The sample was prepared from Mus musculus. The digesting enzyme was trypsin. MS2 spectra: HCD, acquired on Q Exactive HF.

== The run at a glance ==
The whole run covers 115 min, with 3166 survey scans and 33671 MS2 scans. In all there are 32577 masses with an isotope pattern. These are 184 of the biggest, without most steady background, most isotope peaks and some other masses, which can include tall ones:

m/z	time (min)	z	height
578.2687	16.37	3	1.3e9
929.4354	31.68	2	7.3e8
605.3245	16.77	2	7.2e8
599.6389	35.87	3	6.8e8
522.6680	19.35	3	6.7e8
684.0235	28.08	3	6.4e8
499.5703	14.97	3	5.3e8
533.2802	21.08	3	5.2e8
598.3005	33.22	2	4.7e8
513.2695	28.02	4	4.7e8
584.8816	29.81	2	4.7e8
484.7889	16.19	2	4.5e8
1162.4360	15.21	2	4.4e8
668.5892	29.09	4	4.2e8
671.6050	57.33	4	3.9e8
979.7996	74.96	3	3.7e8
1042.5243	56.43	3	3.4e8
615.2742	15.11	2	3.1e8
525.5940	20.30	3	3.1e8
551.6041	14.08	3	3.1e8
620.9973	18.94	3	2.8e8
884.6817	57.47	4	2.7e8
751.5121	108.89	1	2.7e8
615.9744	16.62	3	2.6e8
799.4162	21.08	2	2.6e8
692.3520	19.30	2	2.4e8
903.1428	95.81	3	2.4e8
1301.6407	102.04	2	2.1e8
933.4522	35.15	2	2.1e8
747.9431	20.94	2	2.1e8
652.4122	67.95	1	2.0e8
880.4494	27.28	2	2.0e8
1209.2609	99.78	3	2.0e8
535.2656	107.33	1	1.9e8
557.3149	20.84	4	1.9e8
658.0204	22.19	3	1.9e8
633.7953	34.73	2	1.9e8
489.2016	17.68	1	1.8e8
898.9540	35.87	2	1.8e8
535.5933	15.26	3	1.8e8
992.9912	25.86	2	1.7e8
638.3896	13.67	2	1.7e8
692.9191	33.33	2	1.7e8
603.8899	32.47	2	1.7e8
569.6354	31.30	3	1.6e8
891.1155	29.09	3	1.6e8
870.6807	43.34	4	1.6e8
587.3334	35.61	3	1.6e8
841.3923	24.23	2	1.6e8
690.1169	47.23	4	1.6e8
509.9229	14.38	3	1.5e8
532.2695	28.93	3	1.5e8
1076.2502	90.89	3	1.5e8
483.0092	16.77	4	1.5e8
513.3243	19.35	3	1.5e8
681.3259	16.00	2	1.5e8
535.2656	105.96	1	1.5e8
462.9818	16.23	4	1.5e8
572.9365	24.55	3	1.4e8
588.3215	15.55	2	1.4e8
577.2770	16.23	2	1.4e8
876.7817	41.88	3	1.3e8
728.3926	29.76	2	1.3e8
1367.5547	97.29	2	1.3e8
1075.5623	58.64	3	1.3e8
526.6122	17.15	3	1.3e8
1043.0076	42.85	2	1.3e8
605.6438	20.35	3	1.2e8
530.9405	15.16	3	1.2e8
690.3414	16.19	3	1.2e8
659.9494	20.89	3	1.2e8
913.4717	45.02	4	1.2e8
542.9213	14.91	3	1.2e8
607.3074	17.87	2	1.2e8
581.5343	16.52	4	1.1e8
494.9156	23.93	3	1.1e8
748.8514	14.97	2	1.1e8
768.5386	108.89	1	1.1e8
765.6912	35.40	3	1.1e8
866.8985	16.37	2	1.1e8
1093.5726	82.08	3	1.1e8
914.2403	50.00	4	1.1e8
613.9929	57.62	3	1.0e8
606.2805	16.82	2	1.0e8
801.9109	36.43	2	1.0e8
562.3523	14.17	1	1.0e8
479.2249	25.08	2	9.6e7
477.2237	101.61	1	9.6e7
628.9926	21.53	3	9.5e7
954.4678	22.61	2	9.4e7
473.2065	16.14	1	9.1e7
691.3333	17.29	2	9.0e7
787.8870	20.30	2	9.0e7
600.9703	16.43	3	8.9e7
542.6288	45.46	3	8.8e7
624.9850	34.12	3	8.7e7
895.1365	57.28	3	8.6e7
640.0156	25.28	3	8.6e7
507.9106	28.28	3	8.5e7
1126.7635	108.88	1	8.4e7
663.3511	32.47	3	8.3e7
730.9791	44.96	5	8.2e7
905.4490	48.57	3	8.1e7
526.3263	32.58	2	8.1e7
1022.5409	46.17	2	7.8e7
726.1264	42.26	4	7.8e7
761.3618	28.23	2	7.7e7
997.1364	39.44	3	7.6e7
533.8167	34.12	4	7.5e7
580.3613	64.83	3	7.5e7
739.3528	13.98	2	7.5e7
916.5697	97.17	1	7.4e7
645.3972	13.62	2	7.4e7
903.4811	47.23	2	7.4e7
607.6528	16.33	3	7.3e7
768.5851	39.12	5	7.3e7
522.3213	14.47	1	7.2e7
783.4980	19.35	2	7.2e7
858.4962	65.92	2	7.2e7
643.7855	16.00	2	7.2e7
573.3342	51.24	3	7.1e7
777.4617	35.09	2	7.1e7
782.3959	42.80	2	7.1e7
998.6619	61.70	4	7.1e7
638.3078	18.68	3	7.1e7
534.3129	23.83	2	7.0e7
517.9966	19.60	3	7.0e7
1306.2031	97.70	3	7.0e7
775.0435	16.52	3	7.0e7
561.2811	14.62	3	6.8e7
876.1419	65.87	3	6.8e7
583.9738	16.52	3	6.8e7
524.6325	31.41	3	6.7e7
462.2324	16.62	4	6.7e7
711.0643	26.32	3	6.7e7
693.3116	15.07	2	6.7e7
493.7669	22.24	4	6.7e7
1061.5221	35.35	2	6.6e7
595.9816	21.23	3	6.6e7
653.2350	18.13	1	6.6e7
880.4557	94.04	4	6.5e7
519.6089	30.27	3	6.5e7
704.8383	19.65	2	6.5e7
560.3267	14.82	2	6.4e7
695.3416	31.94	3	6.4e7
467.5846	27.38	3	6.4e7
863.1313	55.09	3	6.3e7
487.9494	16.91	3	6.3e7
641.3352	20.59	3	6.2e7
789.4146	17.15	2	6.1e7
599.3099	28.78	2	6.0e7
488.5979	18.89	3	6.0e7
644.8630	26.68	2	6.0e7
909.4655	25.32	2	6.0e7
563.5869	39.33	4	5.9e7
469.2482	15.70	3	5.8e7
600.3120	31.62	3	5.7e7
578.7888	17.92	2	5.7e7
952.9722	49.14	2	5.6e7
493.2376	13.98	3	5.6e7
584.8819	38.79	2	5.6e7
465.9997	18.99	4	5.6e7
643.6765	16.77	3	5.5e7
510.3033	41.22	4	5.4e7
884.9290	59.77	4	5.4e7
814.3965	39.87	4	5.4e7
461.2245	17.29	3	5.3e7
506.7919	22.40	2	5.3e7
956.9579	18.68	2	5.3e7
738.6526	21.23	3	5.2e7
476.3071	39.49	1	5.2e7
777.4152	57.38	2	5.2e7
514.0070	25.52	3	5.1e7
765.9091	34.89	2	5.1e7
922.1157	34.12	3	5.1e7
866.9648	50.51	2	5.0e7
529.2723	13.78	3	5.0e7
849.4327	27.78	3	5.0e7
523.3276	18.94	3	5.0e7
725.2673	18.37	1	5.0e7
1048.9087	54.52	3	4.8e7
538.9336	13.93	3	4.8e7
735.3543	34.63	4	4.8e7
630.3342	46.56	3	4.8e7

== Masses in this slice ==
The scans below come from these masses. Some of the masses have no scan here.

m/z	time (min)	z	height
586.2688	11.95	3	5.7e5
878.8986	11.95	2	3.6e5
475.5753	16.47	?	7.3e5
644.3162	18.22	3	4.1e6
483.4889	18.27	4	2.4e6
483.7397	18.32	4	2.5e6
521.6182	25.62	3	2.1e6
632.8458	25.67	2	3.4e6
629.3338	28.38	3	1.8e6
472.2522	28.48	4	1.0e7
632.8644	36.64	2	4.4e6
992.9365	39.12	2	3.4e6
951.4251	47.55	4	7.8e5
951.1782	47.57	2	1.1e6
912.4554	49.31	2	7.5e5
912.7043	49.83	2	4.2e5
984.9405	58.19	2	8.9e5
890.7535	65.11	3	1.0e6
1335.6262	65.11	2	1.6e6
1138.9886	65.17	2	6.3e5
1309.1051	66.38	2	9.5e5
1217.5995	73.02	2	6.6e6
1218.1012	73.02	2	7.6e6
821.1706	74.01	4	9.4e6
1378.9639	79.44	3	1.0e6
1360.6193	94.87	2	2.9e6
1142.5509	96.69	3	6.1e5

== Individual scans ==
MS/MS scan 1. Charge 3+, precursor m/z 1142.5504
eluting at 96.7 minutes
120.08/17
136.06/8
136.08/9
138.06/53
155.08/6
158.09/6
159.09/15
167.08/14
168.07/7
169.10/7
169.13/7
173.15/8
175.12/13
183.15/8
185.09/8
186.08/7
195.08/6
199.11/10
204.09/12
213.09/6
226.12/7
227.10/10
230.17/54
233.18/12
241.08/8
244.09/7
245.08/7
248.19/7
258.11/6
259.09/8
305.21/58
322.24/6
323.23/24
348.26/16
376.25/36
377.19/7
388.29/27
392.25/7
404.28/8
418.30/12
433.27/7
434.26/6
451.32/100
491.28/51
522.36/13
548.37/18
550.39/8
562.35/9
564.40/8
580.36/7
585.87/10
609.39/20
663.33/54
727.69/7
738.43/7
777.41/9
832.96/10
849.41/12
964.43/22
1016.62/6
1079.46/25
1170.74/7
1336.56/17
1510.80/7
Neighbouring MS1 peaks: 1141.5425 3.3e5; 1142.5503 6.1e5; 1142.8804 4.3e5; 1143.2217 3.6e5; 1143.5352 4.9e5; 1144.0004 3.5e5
Peaks accounted for: 451.32 = y1 | 522.36 = y2 | 609.39 = y3 | 738.43 = y4 | 1170.74 = y5 | 585.87 = y5^2 | 376.25 = b1 | 491.28 = b2 | 663.33 = b4 | 849.41 = b5 | 964.43 = b6 | 1079.46 = b7 | 1336.56 = b9 | 832.96 = y9-H3PO4^2 | 348.26 = a1 | 244.09 = int DQ | 258.11 = int QE | 562.35 = int K(tmtpro)E | 120.08 = imm. F | 136.08 = imm. Y | 159.09 = imm. W | 305.21 = whole tag
Call: (tmtpro)-ADGDWDDQEVLDYFS(ph)DK(tmtpro)ESAK(tmtpro) 85% or (tmtpro)-ADGDWDDQEVLDY(ph)FSDK(tmtpro)ESAK(tmtpro) 10%
Too few site-determining ions to place the modification firmly.

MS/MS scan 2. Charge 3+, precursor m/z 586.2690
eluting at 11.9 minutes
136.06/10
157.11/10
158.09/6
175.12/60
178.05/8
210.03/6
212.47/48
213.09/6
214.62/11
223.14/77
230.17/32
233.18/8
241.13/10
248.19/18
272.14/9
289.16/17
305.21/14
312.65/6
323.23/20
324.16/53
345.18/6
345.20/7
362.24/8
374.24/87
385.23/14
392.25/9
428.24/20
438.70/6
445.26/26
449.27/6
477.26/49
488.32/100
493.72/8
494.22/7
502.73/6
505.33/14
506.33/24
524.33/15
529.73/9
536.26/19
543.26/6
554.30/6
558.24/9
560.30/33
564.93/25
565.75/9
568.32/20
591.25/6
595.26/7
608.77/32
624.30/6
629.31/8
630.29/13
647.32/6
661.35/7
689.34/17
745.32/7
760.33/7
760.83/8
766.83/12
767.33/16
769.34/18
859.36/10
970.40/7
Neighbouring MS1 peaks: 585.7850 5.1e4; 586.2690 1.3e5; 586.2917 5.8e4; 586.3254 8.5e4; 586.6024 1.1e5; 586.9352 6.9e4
Peaks accounted for: 175.12 = y1 | 445.26 = y3 | 223.14 = y3^2 | 647.32 = y5 | 324.16 = y5^2 | 438.70 = y7^2 | 502.73 = y8^2 | 362.24 = b1 | 477.26 = b2 | 624.30 = b3 | 157.11 = y1-H2O | 158.09 = y1-NH3 | 428.24 = y3-NH3 | 214.62 = y3-NH3^2 | 543.26 = y4-NH3 | 272.14 = y4-NH3^2 | 629.31 = y5-H2O | 630.29 = y5-NH3 | 745.32 = y6-NH3 | 859.36 = y7-NH3 | 493.72 = y8-H2O^2 | 494.22 = y8-NH3^2 | 558.24 = y9-H2O^2 | 560.30 = b3-CH4SO | 689.34 = b4-CH4SO | 449.27 = a2 | 564.93 = precursor-CH4SO^3 | 305.21 = whole tag
Call: (tmtpro)-GDM(ox)EQNDSDNRR 99%

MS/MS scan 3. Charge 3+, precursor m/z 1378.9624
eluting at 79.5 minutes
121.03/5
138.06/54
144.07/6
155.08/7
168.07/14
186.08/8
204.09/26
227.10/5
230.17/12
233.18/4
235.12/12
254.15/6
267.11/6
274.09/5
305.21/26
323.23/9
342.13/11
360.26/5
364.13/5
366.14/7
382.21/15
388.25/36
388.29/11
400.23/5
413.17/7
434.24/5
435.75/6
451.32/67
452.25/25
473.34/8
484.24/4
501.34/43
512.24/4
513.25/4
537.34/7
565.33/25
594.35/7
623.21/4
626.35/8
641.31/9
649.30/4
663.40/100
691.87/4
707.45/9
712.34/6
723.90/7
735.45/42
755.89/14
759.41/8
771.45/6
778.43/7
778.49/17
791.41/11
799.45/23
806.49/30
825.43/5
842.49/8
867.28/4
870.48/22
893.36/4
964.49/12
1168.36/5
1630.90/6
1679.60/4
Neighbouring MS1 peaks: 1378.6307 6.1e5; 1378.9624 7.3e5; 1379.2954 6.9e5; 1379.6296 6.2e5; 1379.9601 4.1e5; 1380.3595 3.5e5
Peaks accounted for: 451.32 = y1 | 663.40 = y3 | 778.43 = y4 | 964.49 = y6 | 452.25 = b1 | 565.33 = b2 | 799.45 = b4 | 400.23 = b4^2 | 870.48 = b5 | 435.75 = b5^2 | 626.35 = b9^2 | 691.87 = b10^2 | 755.89 = b11^2 | 791.41 = b12^2 | 501.34 = b2-CH4SO | 735.45 = b4-CH4SO | 806.49 = b5-CH4SO | 1630.90 = b13-CH4SO | 537.34 = a2 | 771.45 = a4 | 842.49 = a5 | 254.15 = int PGV | 342.13 = int PED | 382.21 = int PGVQ | 413.17 = int PEDA | 512.24 = int PEDAV | 513.25 = int PGVQM | 641.31 = int PGVQMQ | 649.30 = int PEDAVH | 305.21 = whole tag
Call: (tmtpro)-M(ox)LPHAPGVQMQAIPEDAVHEDS(ph)GDEDGEDPDK(tmtpro) isolated at M+1 90%

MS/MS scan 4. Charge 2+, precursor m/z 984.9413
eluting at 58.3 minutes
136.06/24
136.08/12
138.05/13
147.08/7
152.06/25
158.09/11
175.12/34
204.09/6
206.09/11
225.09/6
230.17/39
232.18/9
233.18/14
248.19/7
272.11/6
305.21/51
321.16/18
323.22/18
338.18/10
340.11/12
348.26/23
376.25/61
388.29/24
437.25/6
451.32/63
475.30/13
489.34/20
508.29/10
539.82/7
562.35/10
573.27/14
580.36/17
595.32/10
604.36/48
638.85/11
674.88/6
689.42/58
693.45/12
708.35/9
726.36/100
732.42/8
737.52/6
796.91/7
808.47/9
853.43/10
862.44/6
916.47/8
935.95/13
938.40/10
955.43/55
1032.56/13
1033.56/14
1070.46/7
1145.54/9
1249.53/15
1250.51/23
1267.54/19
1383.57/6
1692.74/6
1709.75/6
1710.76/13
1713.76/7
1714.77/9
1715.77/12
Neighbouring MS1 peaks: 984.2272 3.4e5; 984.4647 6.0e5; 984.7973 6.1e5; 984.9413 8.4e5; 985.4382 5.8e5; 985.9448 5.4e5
Peaks accounted for: 175.12 = y1 | 338.18 = y2 | 437.25 = y3 | 508.29 = y4 | 595.32 = y5 | 726.36 = y6 | 955.43 = y8 | 1070.46 = y9 | 376.25 = b1 | 489.34 = b2 | 604.36 = b3 | 732.42 = b4 | 158.09 = y1-NH3 | 321.16 = y2-NH3 | 708.35 = y6-H2O | 938.40 = y8-NH3 | 1267.54 = y11-H3PO4 | 916.47 = b6-H3PO4 | 1145.54 = b8-H3PO4 | 348.26 = a1 | 935.95 = precursor-H3PO4^2 | 136.08 = imm. Y | 305.21 = whole tag
Call: (tmtpro)-ALDQS(ph)DNDMSAVYR 99%

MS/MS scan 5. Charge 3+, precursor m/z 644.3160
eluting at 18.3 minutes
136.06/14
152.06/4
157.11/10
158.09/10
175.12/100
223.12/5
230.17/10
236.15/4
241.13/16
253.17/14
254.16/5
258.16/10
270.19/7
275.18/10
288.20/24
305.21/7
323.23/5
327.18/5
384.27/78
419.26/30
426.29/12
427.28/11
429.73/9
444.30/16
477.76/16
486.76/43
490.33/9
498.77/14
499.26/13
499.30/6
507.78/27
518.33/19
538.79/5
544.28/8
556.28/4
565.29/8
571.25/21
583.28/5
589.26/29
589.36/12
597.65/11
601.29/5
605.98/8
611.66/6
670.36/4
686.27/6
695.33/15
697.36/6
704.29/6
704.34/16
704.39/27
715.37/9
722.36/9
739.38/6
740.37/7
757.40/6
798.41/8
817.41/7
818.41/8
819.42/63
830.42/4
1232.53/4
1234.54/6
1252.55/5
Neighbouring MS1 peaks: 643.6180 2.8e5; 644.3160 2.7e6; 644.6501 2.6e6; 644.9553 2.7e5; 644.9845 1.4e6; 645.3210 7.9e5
Peaks accounted for: 175.12 = y1 | 444.30 = y3 | 419.26 = b1 | 518.33 = b2 | 589.36 = b3 | 704.39 = b4 | 819.42 = b5 | 538.79 = b7^2 | 157.11 = y1-H2O | 158.09 = y1-NH3 | 426.29 = y3-H2O | 427.28 = y3-NH3 | 670.36 = y5-H2O | 757.40 = y6-H3PO4 | 507.78 = y8-H3PO4^2 | 565.29 = y9-H3PO4^2 | 695.33 = b10-H3PO4^2 | 490.33 = a2 | 611.66 = precursor-H3PO4^3 | 258.16 = int TR | 270.19 = int LR | 305.21 = whole tag
Call: (tmtpro)-NVADDTRS(ph)EDLRR 95%

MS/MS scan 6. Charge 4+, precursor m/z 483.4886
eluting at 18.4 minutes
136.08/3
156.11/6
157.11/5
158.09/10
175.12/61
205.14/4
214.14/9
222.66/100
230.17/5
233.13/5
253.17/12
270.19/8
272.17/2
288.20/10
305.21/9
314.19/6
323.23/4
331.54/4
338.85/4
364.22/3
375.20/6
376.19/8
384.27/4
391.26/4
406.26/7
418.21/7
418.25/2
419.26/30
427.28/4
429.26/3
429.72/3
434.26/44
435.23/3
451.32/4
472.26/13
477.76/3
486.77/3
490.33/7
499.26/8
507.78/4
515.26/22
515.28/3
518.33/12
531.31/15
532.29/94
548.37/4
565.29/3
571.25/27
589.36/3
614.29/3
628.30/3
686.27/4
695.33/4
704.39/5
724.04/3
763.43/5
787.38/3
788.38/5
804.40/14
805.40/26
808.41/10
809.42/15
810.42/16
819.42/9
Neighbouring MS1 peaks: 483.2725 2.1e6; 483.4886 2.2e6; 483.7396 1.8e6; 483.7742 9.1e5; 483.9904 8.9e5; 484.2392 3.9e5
The same neutral mass as scan 5, in a different charge state and at about the same time. Recurring here: scan 5's b1, b2, b3, b4, b5 and y1.
Peaks accounted for: 175.12 = y1 | 222.66 = y3^2 | 419.26 = b1 | 518.33 = b2 | 589.36 = b3 | 704.39 = b4 | 819.42 = b5 | 157.11 = y1-H2O | 158.09 = y1-NH3 | 314.19 = y2-NH3 | 427.28 = y3-NH3 | 214.14 = y3-NH3^2 | 507.78 = y8-H3PO4^2 | 565.29 = y9-H3PO4^2 | 695.33 = b10-H3PO4^2 | 391.26 = a1 | 490.33 = a2 | 305.21 = whole tag
Call: (tmtpro)-NVADDTRS(ph)EDLRR 60% or (tmtpro)-NVADDT(ph)RSEDLRR 35%
Too few site-determining ions to place the modification firmly.

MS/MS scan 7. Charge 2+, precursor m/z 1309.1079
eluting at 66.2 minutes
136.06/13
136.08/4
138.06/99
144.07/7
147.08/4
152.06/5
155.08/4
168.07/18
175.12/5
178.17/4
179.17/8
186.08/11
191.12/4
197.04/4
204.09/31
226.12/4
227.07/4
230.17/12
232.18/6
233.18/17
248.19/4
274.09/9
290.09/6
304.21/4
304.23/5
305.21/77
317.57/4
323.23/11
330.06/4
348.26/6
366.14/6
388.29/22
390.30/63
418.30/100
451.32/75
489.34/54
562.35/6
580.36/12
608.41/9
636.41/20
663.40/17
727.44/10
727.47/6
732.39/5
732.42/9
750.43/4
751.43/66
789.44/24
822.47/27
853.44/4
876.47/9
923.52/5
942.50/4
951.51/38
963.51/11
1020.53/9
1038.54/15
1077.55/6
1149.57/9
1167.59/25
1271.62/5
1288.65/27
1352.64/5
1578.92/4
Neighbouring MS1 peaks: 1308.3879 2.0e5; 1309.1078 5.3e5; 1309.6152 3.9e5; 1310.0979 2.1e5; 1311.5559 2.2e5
Peaks accounted for: 451.32 = y1 | 580.36 = y2 | 418.30 = b1 | 489.34 = b2 | 636.41 = b3 | 751.43 = b4 | 822.47 = b5 | 951.51 = b6 | 1038.54 = b7 | 1167.59 = b8 | 562.35 = y2-H2O | 663.40 = y3-CH4SO | 853.44 = y5-H3PO4 | 1352.64 = y10-H3PO4 | 1020.53 = b7-H2O | 1149.57 = b8-H2O | 390.30 = a1 | 608.41 = a3 | 923.52 = a6 | 305.21 = whole tag
Call: (tmtpro)-IAFDAESEPNNSSGS(ph)M(ox)EK(tmtpro) 50% or (tmtpro)-IAFDAESEPNNSS(ph)GSM(ox)EK(tmtpro) 30% or (tmtpro)-IAFDAESEPNNS(ph)SGSM(ox)EK(tmtpro) 20%
Too few site-determining ions to place the modification firmly.

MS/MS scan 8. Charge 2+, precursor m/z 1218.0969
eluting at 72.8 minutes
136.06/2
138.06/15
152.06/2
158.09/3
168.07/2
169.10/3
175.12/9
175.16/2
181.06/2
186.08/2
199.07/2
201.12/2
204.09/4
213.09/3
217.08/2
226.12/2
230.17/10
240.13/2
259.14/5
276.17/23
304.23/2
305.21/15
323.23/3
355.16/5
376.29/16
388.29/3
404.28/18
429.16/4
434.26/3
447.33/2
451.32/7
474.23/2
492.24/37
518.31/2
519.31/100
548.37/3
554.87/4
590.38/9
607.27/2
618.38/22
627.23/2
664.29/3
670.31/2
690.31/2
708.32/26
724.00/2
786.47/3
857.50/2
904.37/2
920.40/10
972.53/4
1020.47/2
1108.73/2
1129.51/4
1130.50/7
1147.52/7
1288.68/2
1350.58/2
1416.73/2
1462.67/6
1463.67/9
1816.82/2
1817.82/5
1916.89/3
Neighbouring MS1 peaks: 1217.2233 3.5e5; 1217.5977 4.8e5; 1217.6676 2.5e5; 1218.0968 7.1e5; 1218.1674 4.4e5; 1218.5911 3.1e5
Peaks accounted for: 175.12 = y1 | 276.17 = y2 | 492.24 = y4 | 607.27 = y5 | 708.32 = y6 | 920.40 = y8 | 1147.52 = y10 | 1462.67 = y13 | 1816.82 = y17 | 404.28 = b1 | 519.31 = b2 | 618.38 = b3 | 786.47 = b5 | 857.50 = b6 | 972.53 = b7 | 158.09 = y1-NH3 | 259.14 = y2-NH3 | 474.23 = y4-H2O | 690.31 = y6-H2O | 1129.51 = y10-H2O | 1130.50 = y10-NH3 | 376.29 = a1 | 590.38 = a3 | 169.10 = int PA | 199.07 = int DT-H2O | 201.12 = int LS | 213.09 = int PD | 217.08 = int DT | 240.13 = int PAA | 355.16 = int PAAD | 429.16 = int PDTD | 305.21 = whole tag | 1463.67 = y13 isotope | 1817.82 = y17 isotope
Call: (tmtpro)-VDVPAADLSDQVPDTDSETR isolated at M+1 50%

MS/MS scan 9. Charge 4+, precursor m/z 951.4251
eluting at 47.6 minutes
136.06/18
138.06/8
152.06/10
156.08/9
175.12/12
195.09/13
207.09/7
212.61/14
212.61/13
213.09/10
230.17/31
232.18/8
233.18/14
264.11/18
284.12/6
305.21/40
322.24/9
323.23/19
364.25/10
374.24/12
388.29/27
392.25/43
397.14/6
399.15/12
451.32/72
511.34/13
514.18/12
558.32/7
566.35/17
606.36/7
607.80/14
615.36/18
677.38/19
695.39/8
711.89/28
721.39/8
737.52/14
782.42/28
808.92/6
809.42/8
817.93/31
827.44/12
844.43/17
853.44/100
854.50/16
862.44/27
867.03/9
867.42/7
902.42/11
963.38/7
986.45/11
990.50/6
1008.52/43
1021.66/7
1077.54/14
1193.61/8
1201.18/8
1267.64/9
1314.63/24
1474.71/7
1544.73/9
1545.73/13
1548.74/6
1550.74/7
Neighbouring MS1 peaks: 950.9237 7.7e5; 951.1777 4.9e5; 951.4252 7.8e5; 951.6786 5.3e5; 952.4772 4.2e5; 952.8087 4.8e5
Peaks accounted for: 451.32 = y1 | 566.35 = y2 | 695.39 = y3 | 782.42 = y4 | 1008.52 = y6 | 737.52 = b1 | 1021.66 = b4 | 511.34 = b4^2 | 677.38 = b7^2 | 990.50 = y6-H2O | 1077.54 = y7-H3PO4 | 607.80 = y8-H3PO4^2 | 711.89 = b8-H3PO4^2 | 817.93 = b10-H3PO4^2 | 284.12 = int PDA | 399.15 = int DPDA | 514.18 = int PDADD | 305.21 = whole tag
Call: (tmtpro)-K(tmtpro)GLNGC(cam)DS(ph)PDPDADDSVGHS(ph)PESEDK(tmtpro) isolated at M+2 99%

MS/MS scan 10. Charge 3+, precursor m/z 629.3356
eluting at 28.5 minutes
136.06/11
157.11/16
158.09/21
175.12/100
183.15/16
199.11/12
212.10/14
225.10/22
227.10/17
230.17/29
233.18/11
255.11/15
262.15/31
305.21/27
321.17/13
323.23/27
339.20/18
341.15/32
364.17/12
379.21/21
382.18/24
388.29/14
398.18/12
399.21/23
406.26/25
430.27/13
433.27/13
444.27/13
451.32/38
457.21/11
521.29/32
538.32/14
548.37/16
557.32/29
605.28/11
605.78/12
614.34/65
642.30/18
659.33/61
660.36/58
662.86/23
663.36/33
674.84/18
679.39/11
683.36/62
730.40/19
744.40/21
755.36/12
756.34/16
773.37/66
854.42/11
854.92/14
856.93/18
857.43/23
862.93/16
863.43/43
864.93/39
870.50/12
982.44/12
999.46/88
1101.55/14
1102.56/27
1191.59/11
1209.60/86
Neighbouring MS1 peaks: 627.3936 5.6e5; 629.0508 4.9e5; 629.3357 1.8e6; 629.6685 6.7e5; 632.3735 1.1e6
Peaks accounted for: 175.12 = y1 | 262.15 = y2 | 399.21 = y3 | 659.33 = y5 | 773.37 = y6 | 999.46 = y8 | 1209.60 = y10 | 683.36 = y11^2 | 406.26 = b1 | 521.29 = b2 | 339.20 = b3^2 | 444.27 = b5^2 | 557.32 = b7^2 | 614.34 = b8^2 | 662.86 = b9^2 | 744.40 = b10^2 | 157.11 = y1-H2O | 158.09 = y1-NH3 | 382.18 = y3-NH3 | 642.30 = y5-NH3 | 755.36 = y6-H2O | 756.34 = y6-NH3 | 982.44 = y8-NH3 | 1191.59 = y10-H2O | 674.84 = y11-NH3^2 | 660.36 = b3-NH3 | 379.21 = b4-NH3^2 | 870.50 = b5-NH3 | 199.11 = int PE-CO | 212.10 = int NP | 225.10 = int HS | 227.10 = int PE | 341.15 = int PEN | 398.18 = int PYH | 305.21 = whole tag | 663.36 = b9^2 isotope
Call: (tmtpro)-TDRPLPENPYHSR 99%

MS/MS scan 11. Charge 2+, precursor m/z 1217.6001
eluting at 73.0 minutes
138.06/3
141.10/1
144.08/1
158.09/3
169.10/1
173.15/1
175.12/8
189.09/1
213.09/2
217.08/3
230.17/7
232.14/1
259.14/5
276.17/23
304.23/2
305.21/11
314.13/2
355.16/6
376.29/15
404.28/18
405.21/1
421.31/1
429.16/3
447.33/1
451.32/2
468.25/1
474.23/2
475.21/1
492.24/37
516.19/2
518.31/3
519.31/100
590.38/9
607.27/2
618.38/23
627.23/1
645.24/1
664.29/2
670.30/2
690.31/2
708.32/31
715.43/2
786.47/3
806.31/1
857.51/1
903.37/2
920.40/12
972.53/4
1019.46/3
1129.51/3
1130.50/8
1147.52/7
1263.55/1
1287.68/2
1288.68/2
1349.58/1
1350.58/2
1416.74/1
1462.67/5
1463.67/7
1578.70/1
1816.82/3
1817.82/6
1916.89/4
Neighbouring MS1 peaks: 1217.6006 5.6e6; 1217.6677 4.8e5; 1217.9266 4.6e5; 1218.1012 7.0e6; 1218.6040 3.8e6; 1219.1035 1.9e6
Peaks accounted for: 175.12 = y1 | 276.17 = y2 | 405.21 = y3 | 492.24 = y4 | 607.27 = y5 | 708.32 = y6 | 920.40 = y8 | 1019.46 = y9 | 1147.52 = y10 | 1349.58 = y12 | 1462.67 = y13 | 1816.82 = y17 | 404.28 = b1 | 519.31 = b2 | 618.38 = b3 | 715.43 = b4 | 786.47 = b5 | 857.51 = b6 | 972.53 = b7 | 1287.68 = b10 | 158.09 = y1-NH3 | 259.14 = y2-NH3 | 474.23 = y4-H2O | 475.21 = y4-NH3 | 690.31 = y6-H2O | 806.31 = y7-NH3 | 903.37 = y8-NH3 | 1129.51 = y10-H2O | 1130.50 = y10-NH3 | 376.29 = a1 | 590.38 = a3 | 141.10 = int PA-CO | 169.10 = int PA | 189.09 = int DT-CO | 213.09 = int PD | 217.08 = int DT | 314.13 = int PDT | 355.16 = int PAAD | 429.16 = int PDTD | 468.25 = int PAADL | 516.19 = int PDTDS | 645.24 = int PDTDSE | 305.21 = whole tag | 1288.68 = b10 isotope | 1350.58 = y12 isotope | 1463.67 = y13 isotope
Call: (tmtpro)-VDVPAADLSDQVPDTDSETR 99%

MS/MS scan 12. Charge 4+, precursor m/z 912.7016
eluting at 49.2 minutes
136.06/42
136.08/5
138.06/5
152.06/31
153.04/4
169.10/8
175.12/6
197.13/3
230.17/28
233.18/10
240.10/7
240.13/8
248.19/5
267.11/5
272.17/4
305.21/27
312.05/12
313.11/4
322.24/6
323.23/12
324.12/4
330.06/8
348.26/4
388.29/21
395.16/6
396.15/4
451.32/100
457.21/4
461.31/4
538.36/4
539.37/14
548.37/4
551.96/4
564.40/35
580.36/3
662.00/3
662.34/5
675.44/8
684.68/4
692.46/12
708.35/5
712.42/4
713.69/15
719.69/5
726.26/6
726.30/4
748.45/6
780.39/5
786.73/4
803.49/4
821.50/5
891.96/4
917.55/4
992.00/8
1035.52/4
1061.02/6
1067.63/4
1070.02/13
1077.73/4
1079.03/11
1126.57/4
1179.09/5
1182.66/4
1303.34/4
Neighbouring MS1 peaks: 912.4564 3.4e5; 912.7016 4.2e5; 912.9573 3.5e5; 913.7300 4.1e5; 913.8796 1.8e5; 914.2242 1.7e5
Peaks accounted for: 451.32 = y1 | 564.40 = y2 | 692.46 = y3 | 821.50 = y4 | 1067.63 = b4 | 1182.66 = b5 | 551.96 = b9^3 | 891.96 = b10^2 | 992.00 = b12^2 | 1035.52 = b13^2 | 1079.03 = b14^2 | 719.69 = b14^3 | 1179.09 = b16^2 | 675.44 = y3-NH3 | 803.49 = y4-H2O | 1070.02 = b14-H2O^2 | 1126.57 = b15-H2O^2 | 305.21 = whole tag
Call: (tmtpro)-SK(tmtpro)NEDRGEEEAESSISS(ph)TSN(deam)EQLK(tmtpro) 35% or (tmtpro)-SK(tmtpro)NEDRGEEEAESSISSTS(ph)NEQLK(tmtpro) isolated at M+1 15% or (tmtpro)-SK(tmtpro)NEDRGEEEAESSISS(ph)TSNEQLK(tmtpro) isolated at M+1 10% or (tmtpro)-SK(tmtpro)NEDRGEEEAESSISST(ph)SNEQLK(tmtpro) isolated at M+1 10%

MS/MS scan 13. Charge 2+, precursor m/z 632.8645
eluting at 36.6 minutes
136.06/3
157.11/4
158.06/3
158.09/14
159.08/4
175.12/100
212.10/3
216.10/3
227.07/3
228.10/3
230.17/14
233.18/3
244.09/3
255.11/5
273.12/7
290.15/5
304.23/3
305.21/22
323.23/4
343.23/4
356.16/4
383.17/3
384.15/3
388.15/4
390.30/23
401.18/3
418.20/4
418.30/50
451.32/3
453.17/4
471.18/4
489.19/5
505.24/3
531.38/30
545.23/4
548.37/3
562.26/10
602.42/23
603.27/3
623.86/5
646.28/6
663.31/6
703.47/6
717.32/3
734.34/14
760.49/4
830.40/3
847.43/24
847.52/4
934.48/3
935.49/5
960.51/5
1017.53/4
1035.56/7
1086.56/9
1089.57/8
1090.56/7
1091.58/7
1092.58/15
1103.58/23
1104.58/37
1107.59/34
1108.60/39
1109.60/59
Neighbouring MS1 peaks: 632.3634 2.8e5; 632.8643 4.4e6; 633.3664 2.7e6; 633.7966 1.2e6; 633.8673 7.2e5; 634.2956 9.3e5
Peaks accounted for: 175.12 = y1 | 290.15 = y2 | 418.20 = y3 | 505.24 = y4 | 562.26 = y5 | 663.31 = y6 | 734.34 = y7 | 847.43 = y8 | 418.30 = b1 | 531.38 = b2 | 602.42 = b3 | 703.47 = b4 | 760.49 = b5 | 847.52 = b6 | 157.11 = y1-H2O | 158.09 = y1-NH3 | 273.12 = y2-NH3 | 401.18 = y3-NH3 | 545.23 = y5-NH3 | 646.28 = y6-NH3 | 717.32 = y7-NH3 | 830.40 = y8-NH3 | 390.30 = a1 | 623.86 = precursor-H2O^2 | 159.08 = int TG | 216.10 = int SQ | 244.09 = int QD | 388.15 = int GSQD | 305.21 = whole tag
Call: (tmtpro)-LLATGSQDR 99%

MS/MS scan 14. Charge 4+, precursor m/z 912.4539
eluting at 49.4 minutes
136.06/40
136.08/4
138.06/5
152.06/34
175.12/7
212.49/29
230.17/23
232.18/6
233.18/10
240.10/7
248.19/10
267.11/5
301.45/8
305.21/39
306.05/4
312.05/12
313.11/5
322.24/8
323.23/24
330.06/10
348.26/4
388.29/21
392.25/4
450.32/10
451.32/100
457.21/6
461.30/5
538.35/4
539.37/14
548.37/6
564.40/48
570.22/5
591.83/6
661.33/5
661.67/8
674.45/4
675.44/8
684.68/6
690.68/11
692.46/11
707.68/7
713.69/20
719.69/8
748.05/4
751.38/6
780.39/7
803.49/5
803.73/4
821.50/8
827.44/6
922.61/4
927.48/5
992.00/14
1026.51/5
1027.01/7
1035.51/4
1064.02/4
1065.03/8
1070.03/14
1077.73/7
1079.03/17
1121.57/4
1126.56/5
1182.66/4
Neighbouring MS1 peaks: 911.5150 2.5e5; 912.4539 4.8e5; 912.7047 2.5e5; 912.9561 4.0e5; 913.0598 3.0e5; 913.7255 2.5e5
Peaks accounted for: 451.32 = y1 | 564.40 = y2 | 692.46 = y3 | 821.50 = y4 | 392.25 = b1 | 1182.66 = b5 | 591.83 = b5^2 | 827.44 = b9^2 | 927.48 = b11^2 | 992.00 = b12^2 | 661.67 = b12^3 | 1035.51 = b13^2 | 690.68 = b13^3 | 674.45 = y3-H2O | 675.44 = y3-NH3 | 803.49 = y4-H2O | 780.39 = y11-H2O^2 | 1026.51 = b13-H2O^2 | 1027.01 = b13-NH3^2 | 1070.03 = b14-H3PO4^2 | 1126.56 = b15-H3PO4^2 | 305.21 = whole tag
Call: (tmtpro)-SK(tmtpro)NEDRGEEEAESS(ph)ISSTSNEQLK(tmtpro) 20% or (tmtpro)-SK(tmtpro)NEDRGEEEAES(ph)SISSTSNEQLK(tmtpro) 20% or (tmtpro)-SK(tmtpro)NEDRGEEEAESSISS(ph)TSNEQLK(tmtpro) 15% or (tmtpro)-SK(tmtpro)NEDRGEEEAESSIS(ph)STSNEQLK(tmtpro) 15%
Too few site-determining ions to place the modification firmly.

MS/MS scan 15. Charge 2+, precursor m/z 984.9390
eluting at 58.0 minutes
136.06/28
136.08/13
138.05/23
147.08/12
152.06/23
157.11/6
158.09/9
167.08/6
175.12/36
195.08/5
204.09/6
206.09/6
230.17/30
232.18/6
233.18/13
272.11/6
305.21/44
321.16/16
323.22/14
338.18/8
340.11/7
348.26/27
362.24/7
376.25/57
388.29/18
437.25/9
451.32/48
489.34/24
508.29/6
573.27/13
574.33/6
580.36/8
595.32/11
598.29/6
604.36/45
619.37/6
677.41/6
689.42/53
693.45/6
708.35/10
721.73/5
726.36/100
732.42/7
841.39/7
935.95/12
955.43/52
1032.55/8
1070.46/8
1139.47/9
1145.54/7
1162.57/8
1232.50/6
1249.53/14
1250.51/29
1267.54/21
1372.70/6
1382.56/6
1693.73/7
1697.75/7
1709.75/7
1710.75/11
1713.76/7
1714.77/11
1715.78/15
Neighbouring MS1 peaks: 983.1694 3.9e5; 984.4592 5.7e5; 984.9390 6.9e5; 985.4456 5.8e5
Same precursor as scan 4 and at about the same time. Shared peaks include that scan's y1, y2, y3, y4, y5, y6, y8 and y9.
Peaks accounted for: 175.12 = y1 | 338.18 = y2 | 437.25 = y3 | 508.29 = y4 | 595.32 = y5 | 726.36 = y6 | 841.39 = y7 | 955.43 = y8 | 1070.46 = y9 | 376.25 = b1 | 489.34 = b2 | 604.36 = b3 | 732.42 = b4 | 157.11 = y1-H2O | 158.09 = y1-NH3 | 321.16 = y2-NH3 | 708.35 = y6-H2O | 1139.47 = y10-H3PO4 | 1267.54 = y11-H3PO4 | 1382.56 = y12-H3PO4 | 1145.54 = b8-H3PO4 | 348.26 = a1 | 935.95 = precursor-H3PO4^2 | 136.08 = imm. Y | 305.21 = whole tag
Call: (tmtpro)-ALDQS(ph)DNDMSAVYR 99%

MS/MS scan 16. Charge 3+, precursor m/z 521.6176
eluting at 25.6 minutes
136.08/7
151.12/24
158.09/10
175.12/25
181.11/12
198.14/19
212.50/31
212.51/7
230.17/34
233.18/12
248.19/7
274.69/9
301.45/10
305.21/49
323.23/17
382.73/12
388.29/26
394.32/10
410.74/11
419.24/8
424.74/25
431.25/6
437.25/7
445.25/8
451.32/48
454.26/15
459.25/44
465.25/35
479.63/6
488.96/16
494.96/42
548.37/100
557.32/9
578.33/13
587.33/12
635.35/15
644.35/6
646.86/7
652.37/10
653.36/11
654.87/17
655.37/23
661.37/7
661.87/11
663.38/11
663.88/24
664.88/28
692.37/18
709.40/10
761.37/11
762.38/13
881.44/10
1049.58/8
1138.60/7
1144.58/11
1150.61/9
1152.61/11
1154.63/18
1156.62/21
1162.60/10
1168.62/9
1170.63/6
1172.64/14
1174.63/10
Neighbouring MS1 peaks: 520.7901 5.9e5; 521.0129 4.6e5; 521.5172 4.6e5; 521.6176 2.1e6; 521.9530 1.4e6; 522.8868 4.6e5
Peaks accounted for: 451.32 = y1 | 548.37 = y2 | 274.69 = y2^2 | 465.25 = b1 | 578.33 = b2 | 635.35 = b3 | 692.37 = b4 | 424.74 = b5^2 | 459.25 = b6-H3PO4^2 | 437.25 = a1 | 488.96 = precursor-H3PO4^3 | 305.21 = whole tag
Call: (tmtpro)-C(cam)LGGRS(ph)PK(tmtpro) 99%

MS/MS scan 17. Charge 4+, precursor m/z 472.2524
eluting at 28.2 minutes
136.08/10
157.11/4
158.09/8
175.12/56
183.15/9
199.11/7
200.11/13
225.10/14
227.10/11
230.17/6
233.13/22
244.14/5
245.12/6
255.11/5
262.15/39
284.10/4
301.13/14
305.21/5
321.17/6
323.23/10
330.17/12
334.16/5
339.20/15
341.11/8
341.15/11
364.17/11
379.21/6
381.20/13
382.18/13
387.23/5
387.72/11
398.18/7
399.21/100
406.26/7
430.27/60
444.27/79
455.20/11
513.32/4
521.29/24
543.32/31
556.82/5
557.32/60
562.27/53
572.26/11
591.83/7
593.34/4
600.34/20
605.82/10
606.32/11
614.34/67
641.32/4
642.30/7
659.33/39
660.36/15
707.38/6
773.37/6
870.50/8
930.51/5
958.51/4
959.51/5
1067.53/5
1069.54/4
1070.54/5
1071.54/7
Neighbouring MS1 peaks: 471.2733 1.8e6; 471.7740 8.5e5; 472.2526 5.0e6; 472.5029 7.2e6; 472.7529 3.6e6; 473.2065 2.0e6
The same neutral mass as scan 10, in a different charge state and at about the same time. Shared peaks include scan 10's b5^2, b7^2, b8^2, y1, y2, y3, y5 and y6.
Peaks accounted for: 175.12 = y1 | 262.15 = y2 | 399.21 = y3 | 200.11 = y3^2 | 562.27 = y4 | 659.33 = y5 | 330.17 = y5^2 | 773.37 = y6 | 406.26 = b1 | 521.29 = b2 | 339.20 = b3^2 | 387.72 = b4^2 | 444.27 = b5^2 | 557.32 = b7^2 | 614.34 = b8^2 | 157.11 = y1-H2O | 158.09 = y1-NH3 | 244.14 = y2-H2O | 245.12 = y2-NH3 | 381.20 = y3-H2O | 382.18 = y3-NH3 | 641.32 = y5-H2O | 642.30 = y5-NH3 | 660.36 = b3-NH3 | 379.21 = b4-NH3^2 | 870.50 = b5-NH3 | 605.82 = b8-NH3^2 | 199.11 = int PE-CO | 225.10 = int HS | 227.10 = int PE | 301.13 = int YH | 341.15 = int PEN | 398.18 = int PYH | 136.08 = imm. Y | 305.21 = whole tag | 606.32 = b8-NH3^2 isotope
Call: (tmtpro)-TDRPLPENPYHSR 99%

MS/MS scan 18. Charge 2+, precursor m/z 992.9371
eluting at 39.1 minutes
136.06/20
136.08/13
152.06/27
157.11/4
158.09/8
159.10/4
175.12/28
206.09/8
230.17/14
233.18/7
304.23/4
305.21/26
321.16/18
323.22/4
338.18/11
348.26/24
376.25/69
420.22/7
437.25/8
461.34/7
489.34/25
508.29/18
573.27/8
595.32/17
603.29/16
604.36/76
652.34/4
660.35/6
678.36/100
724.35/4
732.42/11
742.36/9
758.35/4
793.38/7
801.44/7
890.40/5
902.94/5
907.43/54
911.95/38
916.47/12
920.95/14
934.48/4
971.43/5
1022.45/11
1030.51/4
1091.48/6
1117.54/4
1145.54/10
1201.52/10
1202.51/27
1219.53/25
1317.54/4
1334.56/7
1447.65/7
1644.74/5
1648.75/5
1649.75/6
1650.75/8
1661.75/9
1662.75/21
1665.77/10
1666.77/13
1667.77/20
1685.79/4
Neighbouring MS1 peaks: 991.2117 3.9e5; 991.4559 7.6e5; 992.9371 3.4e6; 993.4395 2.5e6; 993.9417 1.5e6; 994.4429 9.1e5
Relative to scan 4, this peptide measures about 15.99 Da heavier. Recurring here: scan 4's b2, b3, b4, y1, y2, y3, y4 and y5. Shifted by that mass: that scan's y6 to 742.36, y8 to 971.43.
Peaks accounted for: 175.12 = y1 | 338.18 = y2 | 437.25 = y3 | 508.29 = y4 | 595.32 = y5 | 742.36 = y6 | 971.43 = y8 | 376.25 = b1 | 489.34 = b2 | 604.36 = b3 | 732.42 = b4 | 157.11 = y1-H2O | 158.09 = y1-NH3 | 321.16 = y2-NH3 | 420.22 = y3-NH3 | 678.36 = y6-CH4SO | 724.35 = y6-H2O | 793.38 = y7-CH4SO | 907.43 = y8-CH4SO | 1022.45 = y9-CH4SO | 801.44 = b5-H3PO4 | 916.47 = b6-H3PO4 | 1030.51 = b7-H3PO4 | 1145.54 = b8-H3PO4 | 348.26 = a1 | 461.34 = a2 | 136.08 = imm. Y | 305.21 = whole tag
Call: (tmtpro)-ALDQS(ph)DNDM(ox)SAVYR 99%

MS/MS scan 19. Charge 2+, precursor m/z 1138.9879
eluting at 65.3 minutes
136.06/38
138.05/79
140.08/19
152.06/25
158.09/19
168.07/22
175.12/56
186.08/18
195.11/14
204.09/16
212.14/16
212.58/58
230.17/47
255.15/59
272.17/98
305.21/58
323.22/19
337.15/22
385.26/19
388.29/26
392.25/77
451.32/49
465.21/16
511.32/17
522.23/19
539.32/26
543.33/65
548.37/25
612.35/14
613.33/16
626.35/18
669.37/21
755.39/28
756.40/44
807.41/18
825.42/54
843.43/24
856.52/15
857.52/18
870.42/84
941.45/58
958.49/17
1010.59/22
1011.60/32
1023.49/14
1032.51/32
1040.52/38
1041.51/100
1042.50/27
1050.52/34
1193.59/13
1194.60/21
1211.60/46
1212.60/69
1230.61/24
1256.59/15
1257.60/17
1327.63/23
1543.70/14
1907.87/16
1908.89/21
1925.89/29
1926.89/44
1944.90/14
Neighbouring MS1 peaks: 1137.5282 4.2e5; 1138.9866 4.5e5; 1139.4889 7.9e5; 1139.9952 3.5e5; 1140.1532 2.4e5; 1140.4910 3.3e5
Peaks accounted for: 175.12 = y1 | 272.17 = y2 | 385.26 = y3 | 543.33 = y5 | 392.25 = b1 | 539.32 = b2 | 626.35 = b3 | 755.39 = b4 | 870.42 = b5 | 941.45 = b6 | 1040.52 = b7 | 1256.59 = b9 | 158.09 = y1-NH3 | 255.15 = y2-NH3 | 612.35 = y6-H3PO4 | 669.37 = y7-H3PO4 | 756.40 = y8-H3PO4 | 511.32 = a2 | 305.21 = whole tag | 1257.60 = b9 isotope
Call: (tmtpro)-SFSEDAVTDS(ph)SGS(ph)GTLPR 45% or (tmtpro)-SFSEDAVT(ph)DSSGS(ph)GTLPR 40% or (tmtpro)-SFSEDAVTDSS(ph)GS(ph)GTLPR 5%
Too few site-determining ions to place the modification firmly.

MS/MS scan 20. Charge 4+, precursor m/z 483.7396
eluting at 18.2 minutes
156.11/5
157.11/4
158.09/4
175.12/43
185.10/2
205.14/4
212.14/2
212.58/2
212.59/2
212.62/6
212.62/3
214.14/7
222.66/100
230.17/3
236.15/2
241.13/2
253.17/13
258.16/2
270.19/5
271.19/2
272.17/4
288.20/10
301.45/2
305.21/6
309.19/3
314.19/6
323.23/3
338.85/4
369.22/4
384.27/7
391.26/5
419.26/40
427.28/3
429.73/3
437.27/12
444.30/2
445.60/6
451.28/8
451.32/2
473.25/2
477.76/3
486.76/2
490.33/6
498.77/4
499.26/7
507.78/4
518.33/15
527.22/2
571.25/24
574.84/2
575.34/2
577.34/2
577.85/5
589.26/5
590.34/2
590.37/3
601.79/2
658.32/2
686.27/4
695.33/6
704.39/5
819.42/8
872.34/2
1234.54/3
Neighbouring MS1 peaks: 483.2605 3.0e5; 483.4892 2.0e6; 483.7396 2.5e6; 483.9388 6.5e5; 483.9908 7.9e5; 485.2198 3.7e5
Peaks accounted for: 175.12 = y1 | 444.30 = y3 | 222.66 = y3^2 | 419.26 = b1 | 518.33 = b2 | 704.39 = b4 | 819.42 = b5 | 157.11 = y1-H2O | 158.09 = y1-NH3 | 314.19 = y2-NH3 | 427.28 = y3-NH3 | 214.14 = y3-NH3^2 | 507.78 = y8-H3PO4^2 | 658.32 = y11-H3PO4^2 | 695.33 = b10-H3PO4^2 | 391.26 = a1 | 490.33 = a2 | 258.16 = int TR | 270.19 = int LR | 305.21 = whole tag
Call: (tmtpro)-NVADDTRS(ph)EDLRR isolated at M+1 60% or (tmtpro)-NVADDT(ph)RSEDLRR isolated at M+1 25%
Too few site-determining ions to place the modification firmly.

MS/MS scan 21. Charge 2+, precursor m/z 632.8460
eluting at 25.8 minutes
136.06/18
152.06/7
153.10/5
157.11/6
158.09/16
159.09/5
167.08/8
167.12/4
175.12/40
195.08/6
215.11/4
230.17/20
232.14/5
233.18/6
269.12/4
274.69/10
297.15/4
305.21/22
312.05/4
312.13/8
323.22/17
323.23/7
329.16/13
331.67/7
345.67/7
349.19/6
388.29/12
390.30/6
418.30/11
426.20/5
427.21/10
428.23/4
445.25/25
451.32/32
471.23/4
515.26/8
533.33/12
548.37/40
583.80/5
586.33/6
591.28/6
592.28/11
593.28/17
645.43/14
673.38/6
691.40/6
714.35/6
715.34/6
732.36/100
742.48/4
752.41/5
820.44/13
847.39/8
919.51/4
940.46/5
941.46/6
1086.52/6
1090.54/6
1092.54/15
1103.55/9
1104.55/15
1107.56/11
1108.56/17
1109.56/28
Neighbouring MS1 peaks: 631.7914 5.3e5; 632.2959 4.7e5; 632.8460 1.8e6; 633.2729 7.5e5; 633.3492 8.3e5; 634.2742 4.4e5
Peaks accounted for: 175.12 = y1 | 232.14 = y2 | 445.25 = y4 | 732.36 = y7 | 847.39 = y8 | 418.30 = b1 | 533.33 = b2 | 691.40 = b4 | 820.44 = b5 | 919.51 = b6 | 157.11 = y1-H2O | 158.09 = y1-NH3 | 215.11 = y2-NH3 | 329.16 = y3-NH3 | 428.23 = y4-NH3 | 714.35 = y7-H2O | 715.34 = y7-NH3 | 673.38 = b4-H2O | 390.30 = a1 | 305.21 = whole tag
Call: (tmtpro)-LDGTEVNGR 99%

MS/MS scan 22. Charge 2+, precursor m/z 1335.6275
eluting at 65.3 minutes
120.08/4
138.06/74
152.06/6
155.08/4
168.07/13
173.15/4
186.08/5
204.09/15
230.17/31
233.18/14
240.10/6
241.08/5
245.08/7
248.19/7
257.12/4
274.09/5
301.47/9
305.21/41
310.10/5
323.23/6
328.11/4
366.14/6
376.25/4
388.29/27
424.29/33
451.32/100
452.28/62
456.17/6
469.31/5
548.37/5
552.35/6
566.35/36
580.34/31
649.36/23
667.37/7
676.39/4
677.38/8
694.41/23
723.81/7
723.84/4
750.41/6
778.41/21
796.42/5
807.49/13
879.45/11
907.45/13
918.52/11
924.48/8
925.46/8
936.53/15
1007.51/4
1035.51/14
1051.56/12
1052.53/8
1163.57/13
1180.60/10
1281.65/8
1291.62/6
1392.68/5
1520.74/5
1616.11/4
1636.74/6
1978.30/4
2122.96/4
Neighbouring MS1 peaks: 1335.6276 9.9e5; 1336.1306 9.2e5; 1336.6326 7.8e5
Peaks accounted for: 451.32 = y1 | 566.35 = y2 | 694.41 = y3 | 807.49 = y4 | 936.53 = y5 | 1051.56 = y6 | 1180.60 = y7 | 1281.65 = y8 | 452.28 = b1 | 580.34 = b2 | 676.39 = y3-H2O | 677.38 = y3-NH3 | 918.52 = y5-H2O | 1520.74 = y10-NH3 | 649.36 = b3-H3PO4 | 778.41 = b4-H3PO4 | 907.45 = b5-H3PO4 | 1035.51 = b6-H3PO4 | 1163.57 = b7-H3PO4 | 1291.62 = b8-H3PO4 | 1392.68 = b9-H3PO4 | 1636.74 = b11-H3PO4 | 424.29 = a1 | 552.35 = a2 | 245.08 = int ED | 257.12 = int QQ | 120.08 = imm. F | 305.21 = whole tag
Call: (tmtpro)-FQS(ph)EEQQQTEDELQDK(tmtpro) 99%

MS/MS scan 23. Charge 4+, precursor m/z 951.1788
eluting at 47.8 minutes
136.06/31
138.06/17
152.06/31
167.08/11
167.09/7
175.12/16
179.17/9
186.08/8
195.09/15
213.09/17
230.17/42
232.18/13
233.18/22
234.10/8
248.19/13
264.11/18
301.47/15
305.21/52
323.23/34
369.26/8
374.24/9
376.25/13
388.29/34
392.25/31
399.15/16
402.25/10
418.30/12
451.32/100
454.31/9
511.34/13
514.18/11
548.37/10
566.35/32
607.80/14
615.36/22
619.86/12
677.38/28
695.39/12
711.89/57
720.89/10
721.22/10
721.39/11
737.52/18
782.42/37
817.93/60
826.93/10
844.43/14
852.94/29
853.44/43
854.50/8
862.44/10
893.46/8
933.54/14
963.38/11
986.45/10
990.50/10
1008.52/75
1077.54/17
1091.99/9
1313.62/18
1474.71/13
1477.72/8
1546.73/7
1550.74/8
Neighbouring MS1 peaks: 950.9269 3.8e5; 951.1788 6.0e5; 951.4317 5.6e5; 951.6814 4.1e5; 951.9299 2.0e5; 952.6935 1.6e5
Peaks accounted for: 451.32 = y1 | 566.35 = y2 | 695.39 = y3 | 782.42 = y4 | 1008.52 = y6 | 737.52 = b1 | 369.26 = b1^2 | 454.31 = b3^2 | 511.34 = b4^2 | 619.86 = b6^2 | 677.38 = b7^2 | 893.46 = y5-H2O | 990.50 = y6-H2O | 1077.54 = y7-H3PO4 | 607.80 = y8-H3PO4^2 | 1091.99 = y18-H3PO4^2 | 711.89 = b8-H3PO4^2 | 817.93 = b10-H3PO4^2 | 399.15 = int DPDA | 514.18 = int PDADD | 305.21 = whole tag
Call: (tmtpro)-K(tmtpro)GLNGC(cam)DS(ph)PDPDADDSVGHS(ph)PESEDK(tmtpro) isolated at M+1 98%

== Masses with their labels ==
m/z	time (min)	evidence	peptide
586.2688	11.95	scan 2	(tmtpro)-GDM(ox)EQNDSDNRR
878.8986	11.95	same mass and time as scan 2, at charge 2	(tmtpro)-GDM(ox)EQNDSDNRR
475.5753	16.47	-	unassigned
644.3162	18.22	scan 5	(tmtpro)-NVADDTRS(ph)EDLRR
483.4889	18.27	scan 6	(tmtpro)-NVADDTRS(ph)EDLRR (site uncertain)
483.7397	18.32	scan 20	(tmtpro)-NVADDTRS(ph)EDLRR isolated at M+1 (site uncertain)
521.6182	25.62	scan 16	(tmtpro)-C(cam)LGGRS(ph)PK(tmtpro)
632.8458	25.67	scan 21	(tmtpro)-LDGTEVNGR
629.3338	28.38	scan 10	(tmtpro)-TDRPLPENPYHSR
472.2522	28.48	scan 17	(tmtpro)-TDRPLPENPYHSR
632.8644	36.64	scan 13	(tmtpro)-LLATGSQDR
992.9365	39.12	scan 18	(tmtpro)-ALDQS(ph)DNDM(ox)SAVYR
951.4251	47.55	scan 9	(tmtpro)-K(tmtpro)GLNGC(cam)DS(ph)PDPDADDSVGHS(ph)PESEDK(tmtpro) isolated at M+2
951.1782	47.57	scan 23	(tmtpro)-K(tmtpro)GLNGC(cam)DS(ph)PDPDADDSVGHS(ph)PESEDK(tmtpro) isolated at M+1
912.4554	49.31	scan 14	(tmtpro)-SK(tmtpro)NEDRGEEEAESS(ph)ISSTSNEQLK(tmtpro) (only a guess)
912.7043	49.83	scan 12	(tmtpro)-SK(tmtpro)NEDRGEEEAESSISS(ph)TSN(deam)EQLK(tmtpro) (only a guess)
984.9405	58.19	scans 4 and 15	(tmtpro)-ALDQS(ph)DNDMSAVYR
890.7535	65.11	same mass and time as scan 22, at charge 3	(tmtpro)-FQS(ph)EEQQQTEDELQDK(tmtpro)
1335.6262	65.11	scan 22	(tmtpro)-FQS(ph)EEQQQTEDELQDK(tmtpro)
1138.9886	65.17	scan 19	(tmtpro)-SFSEDAVTDS(ph)SGS(ph)GTLPR (site uncertain)
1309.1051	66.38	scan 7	(tmtpro)-IAFDAESEPNNSSGS(ph)M(ox)EK(tmtpro) (site uncertain)
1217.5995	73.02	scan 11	(tmtpro)-VDVPAADLSDQVPDTDSETR
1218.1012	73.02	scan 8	(tmtpro)-VDVPAADLSDQVPDTDSETR isolated at M+1 (uncertain)
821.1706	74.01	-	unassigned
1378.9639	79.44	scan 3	(tmtpro)-M(ox)LPHAPGVQMQAIPEDAVHEDS(ph)GDEDGEDPDK(tmtpro) isolated at M+1
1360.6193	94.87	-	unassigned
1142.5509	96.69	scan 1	(tmtpro)-ADGDWDDQEVLDYFS(ph)DK(tmtpro)ESAK(tmtpro) (site uncertain)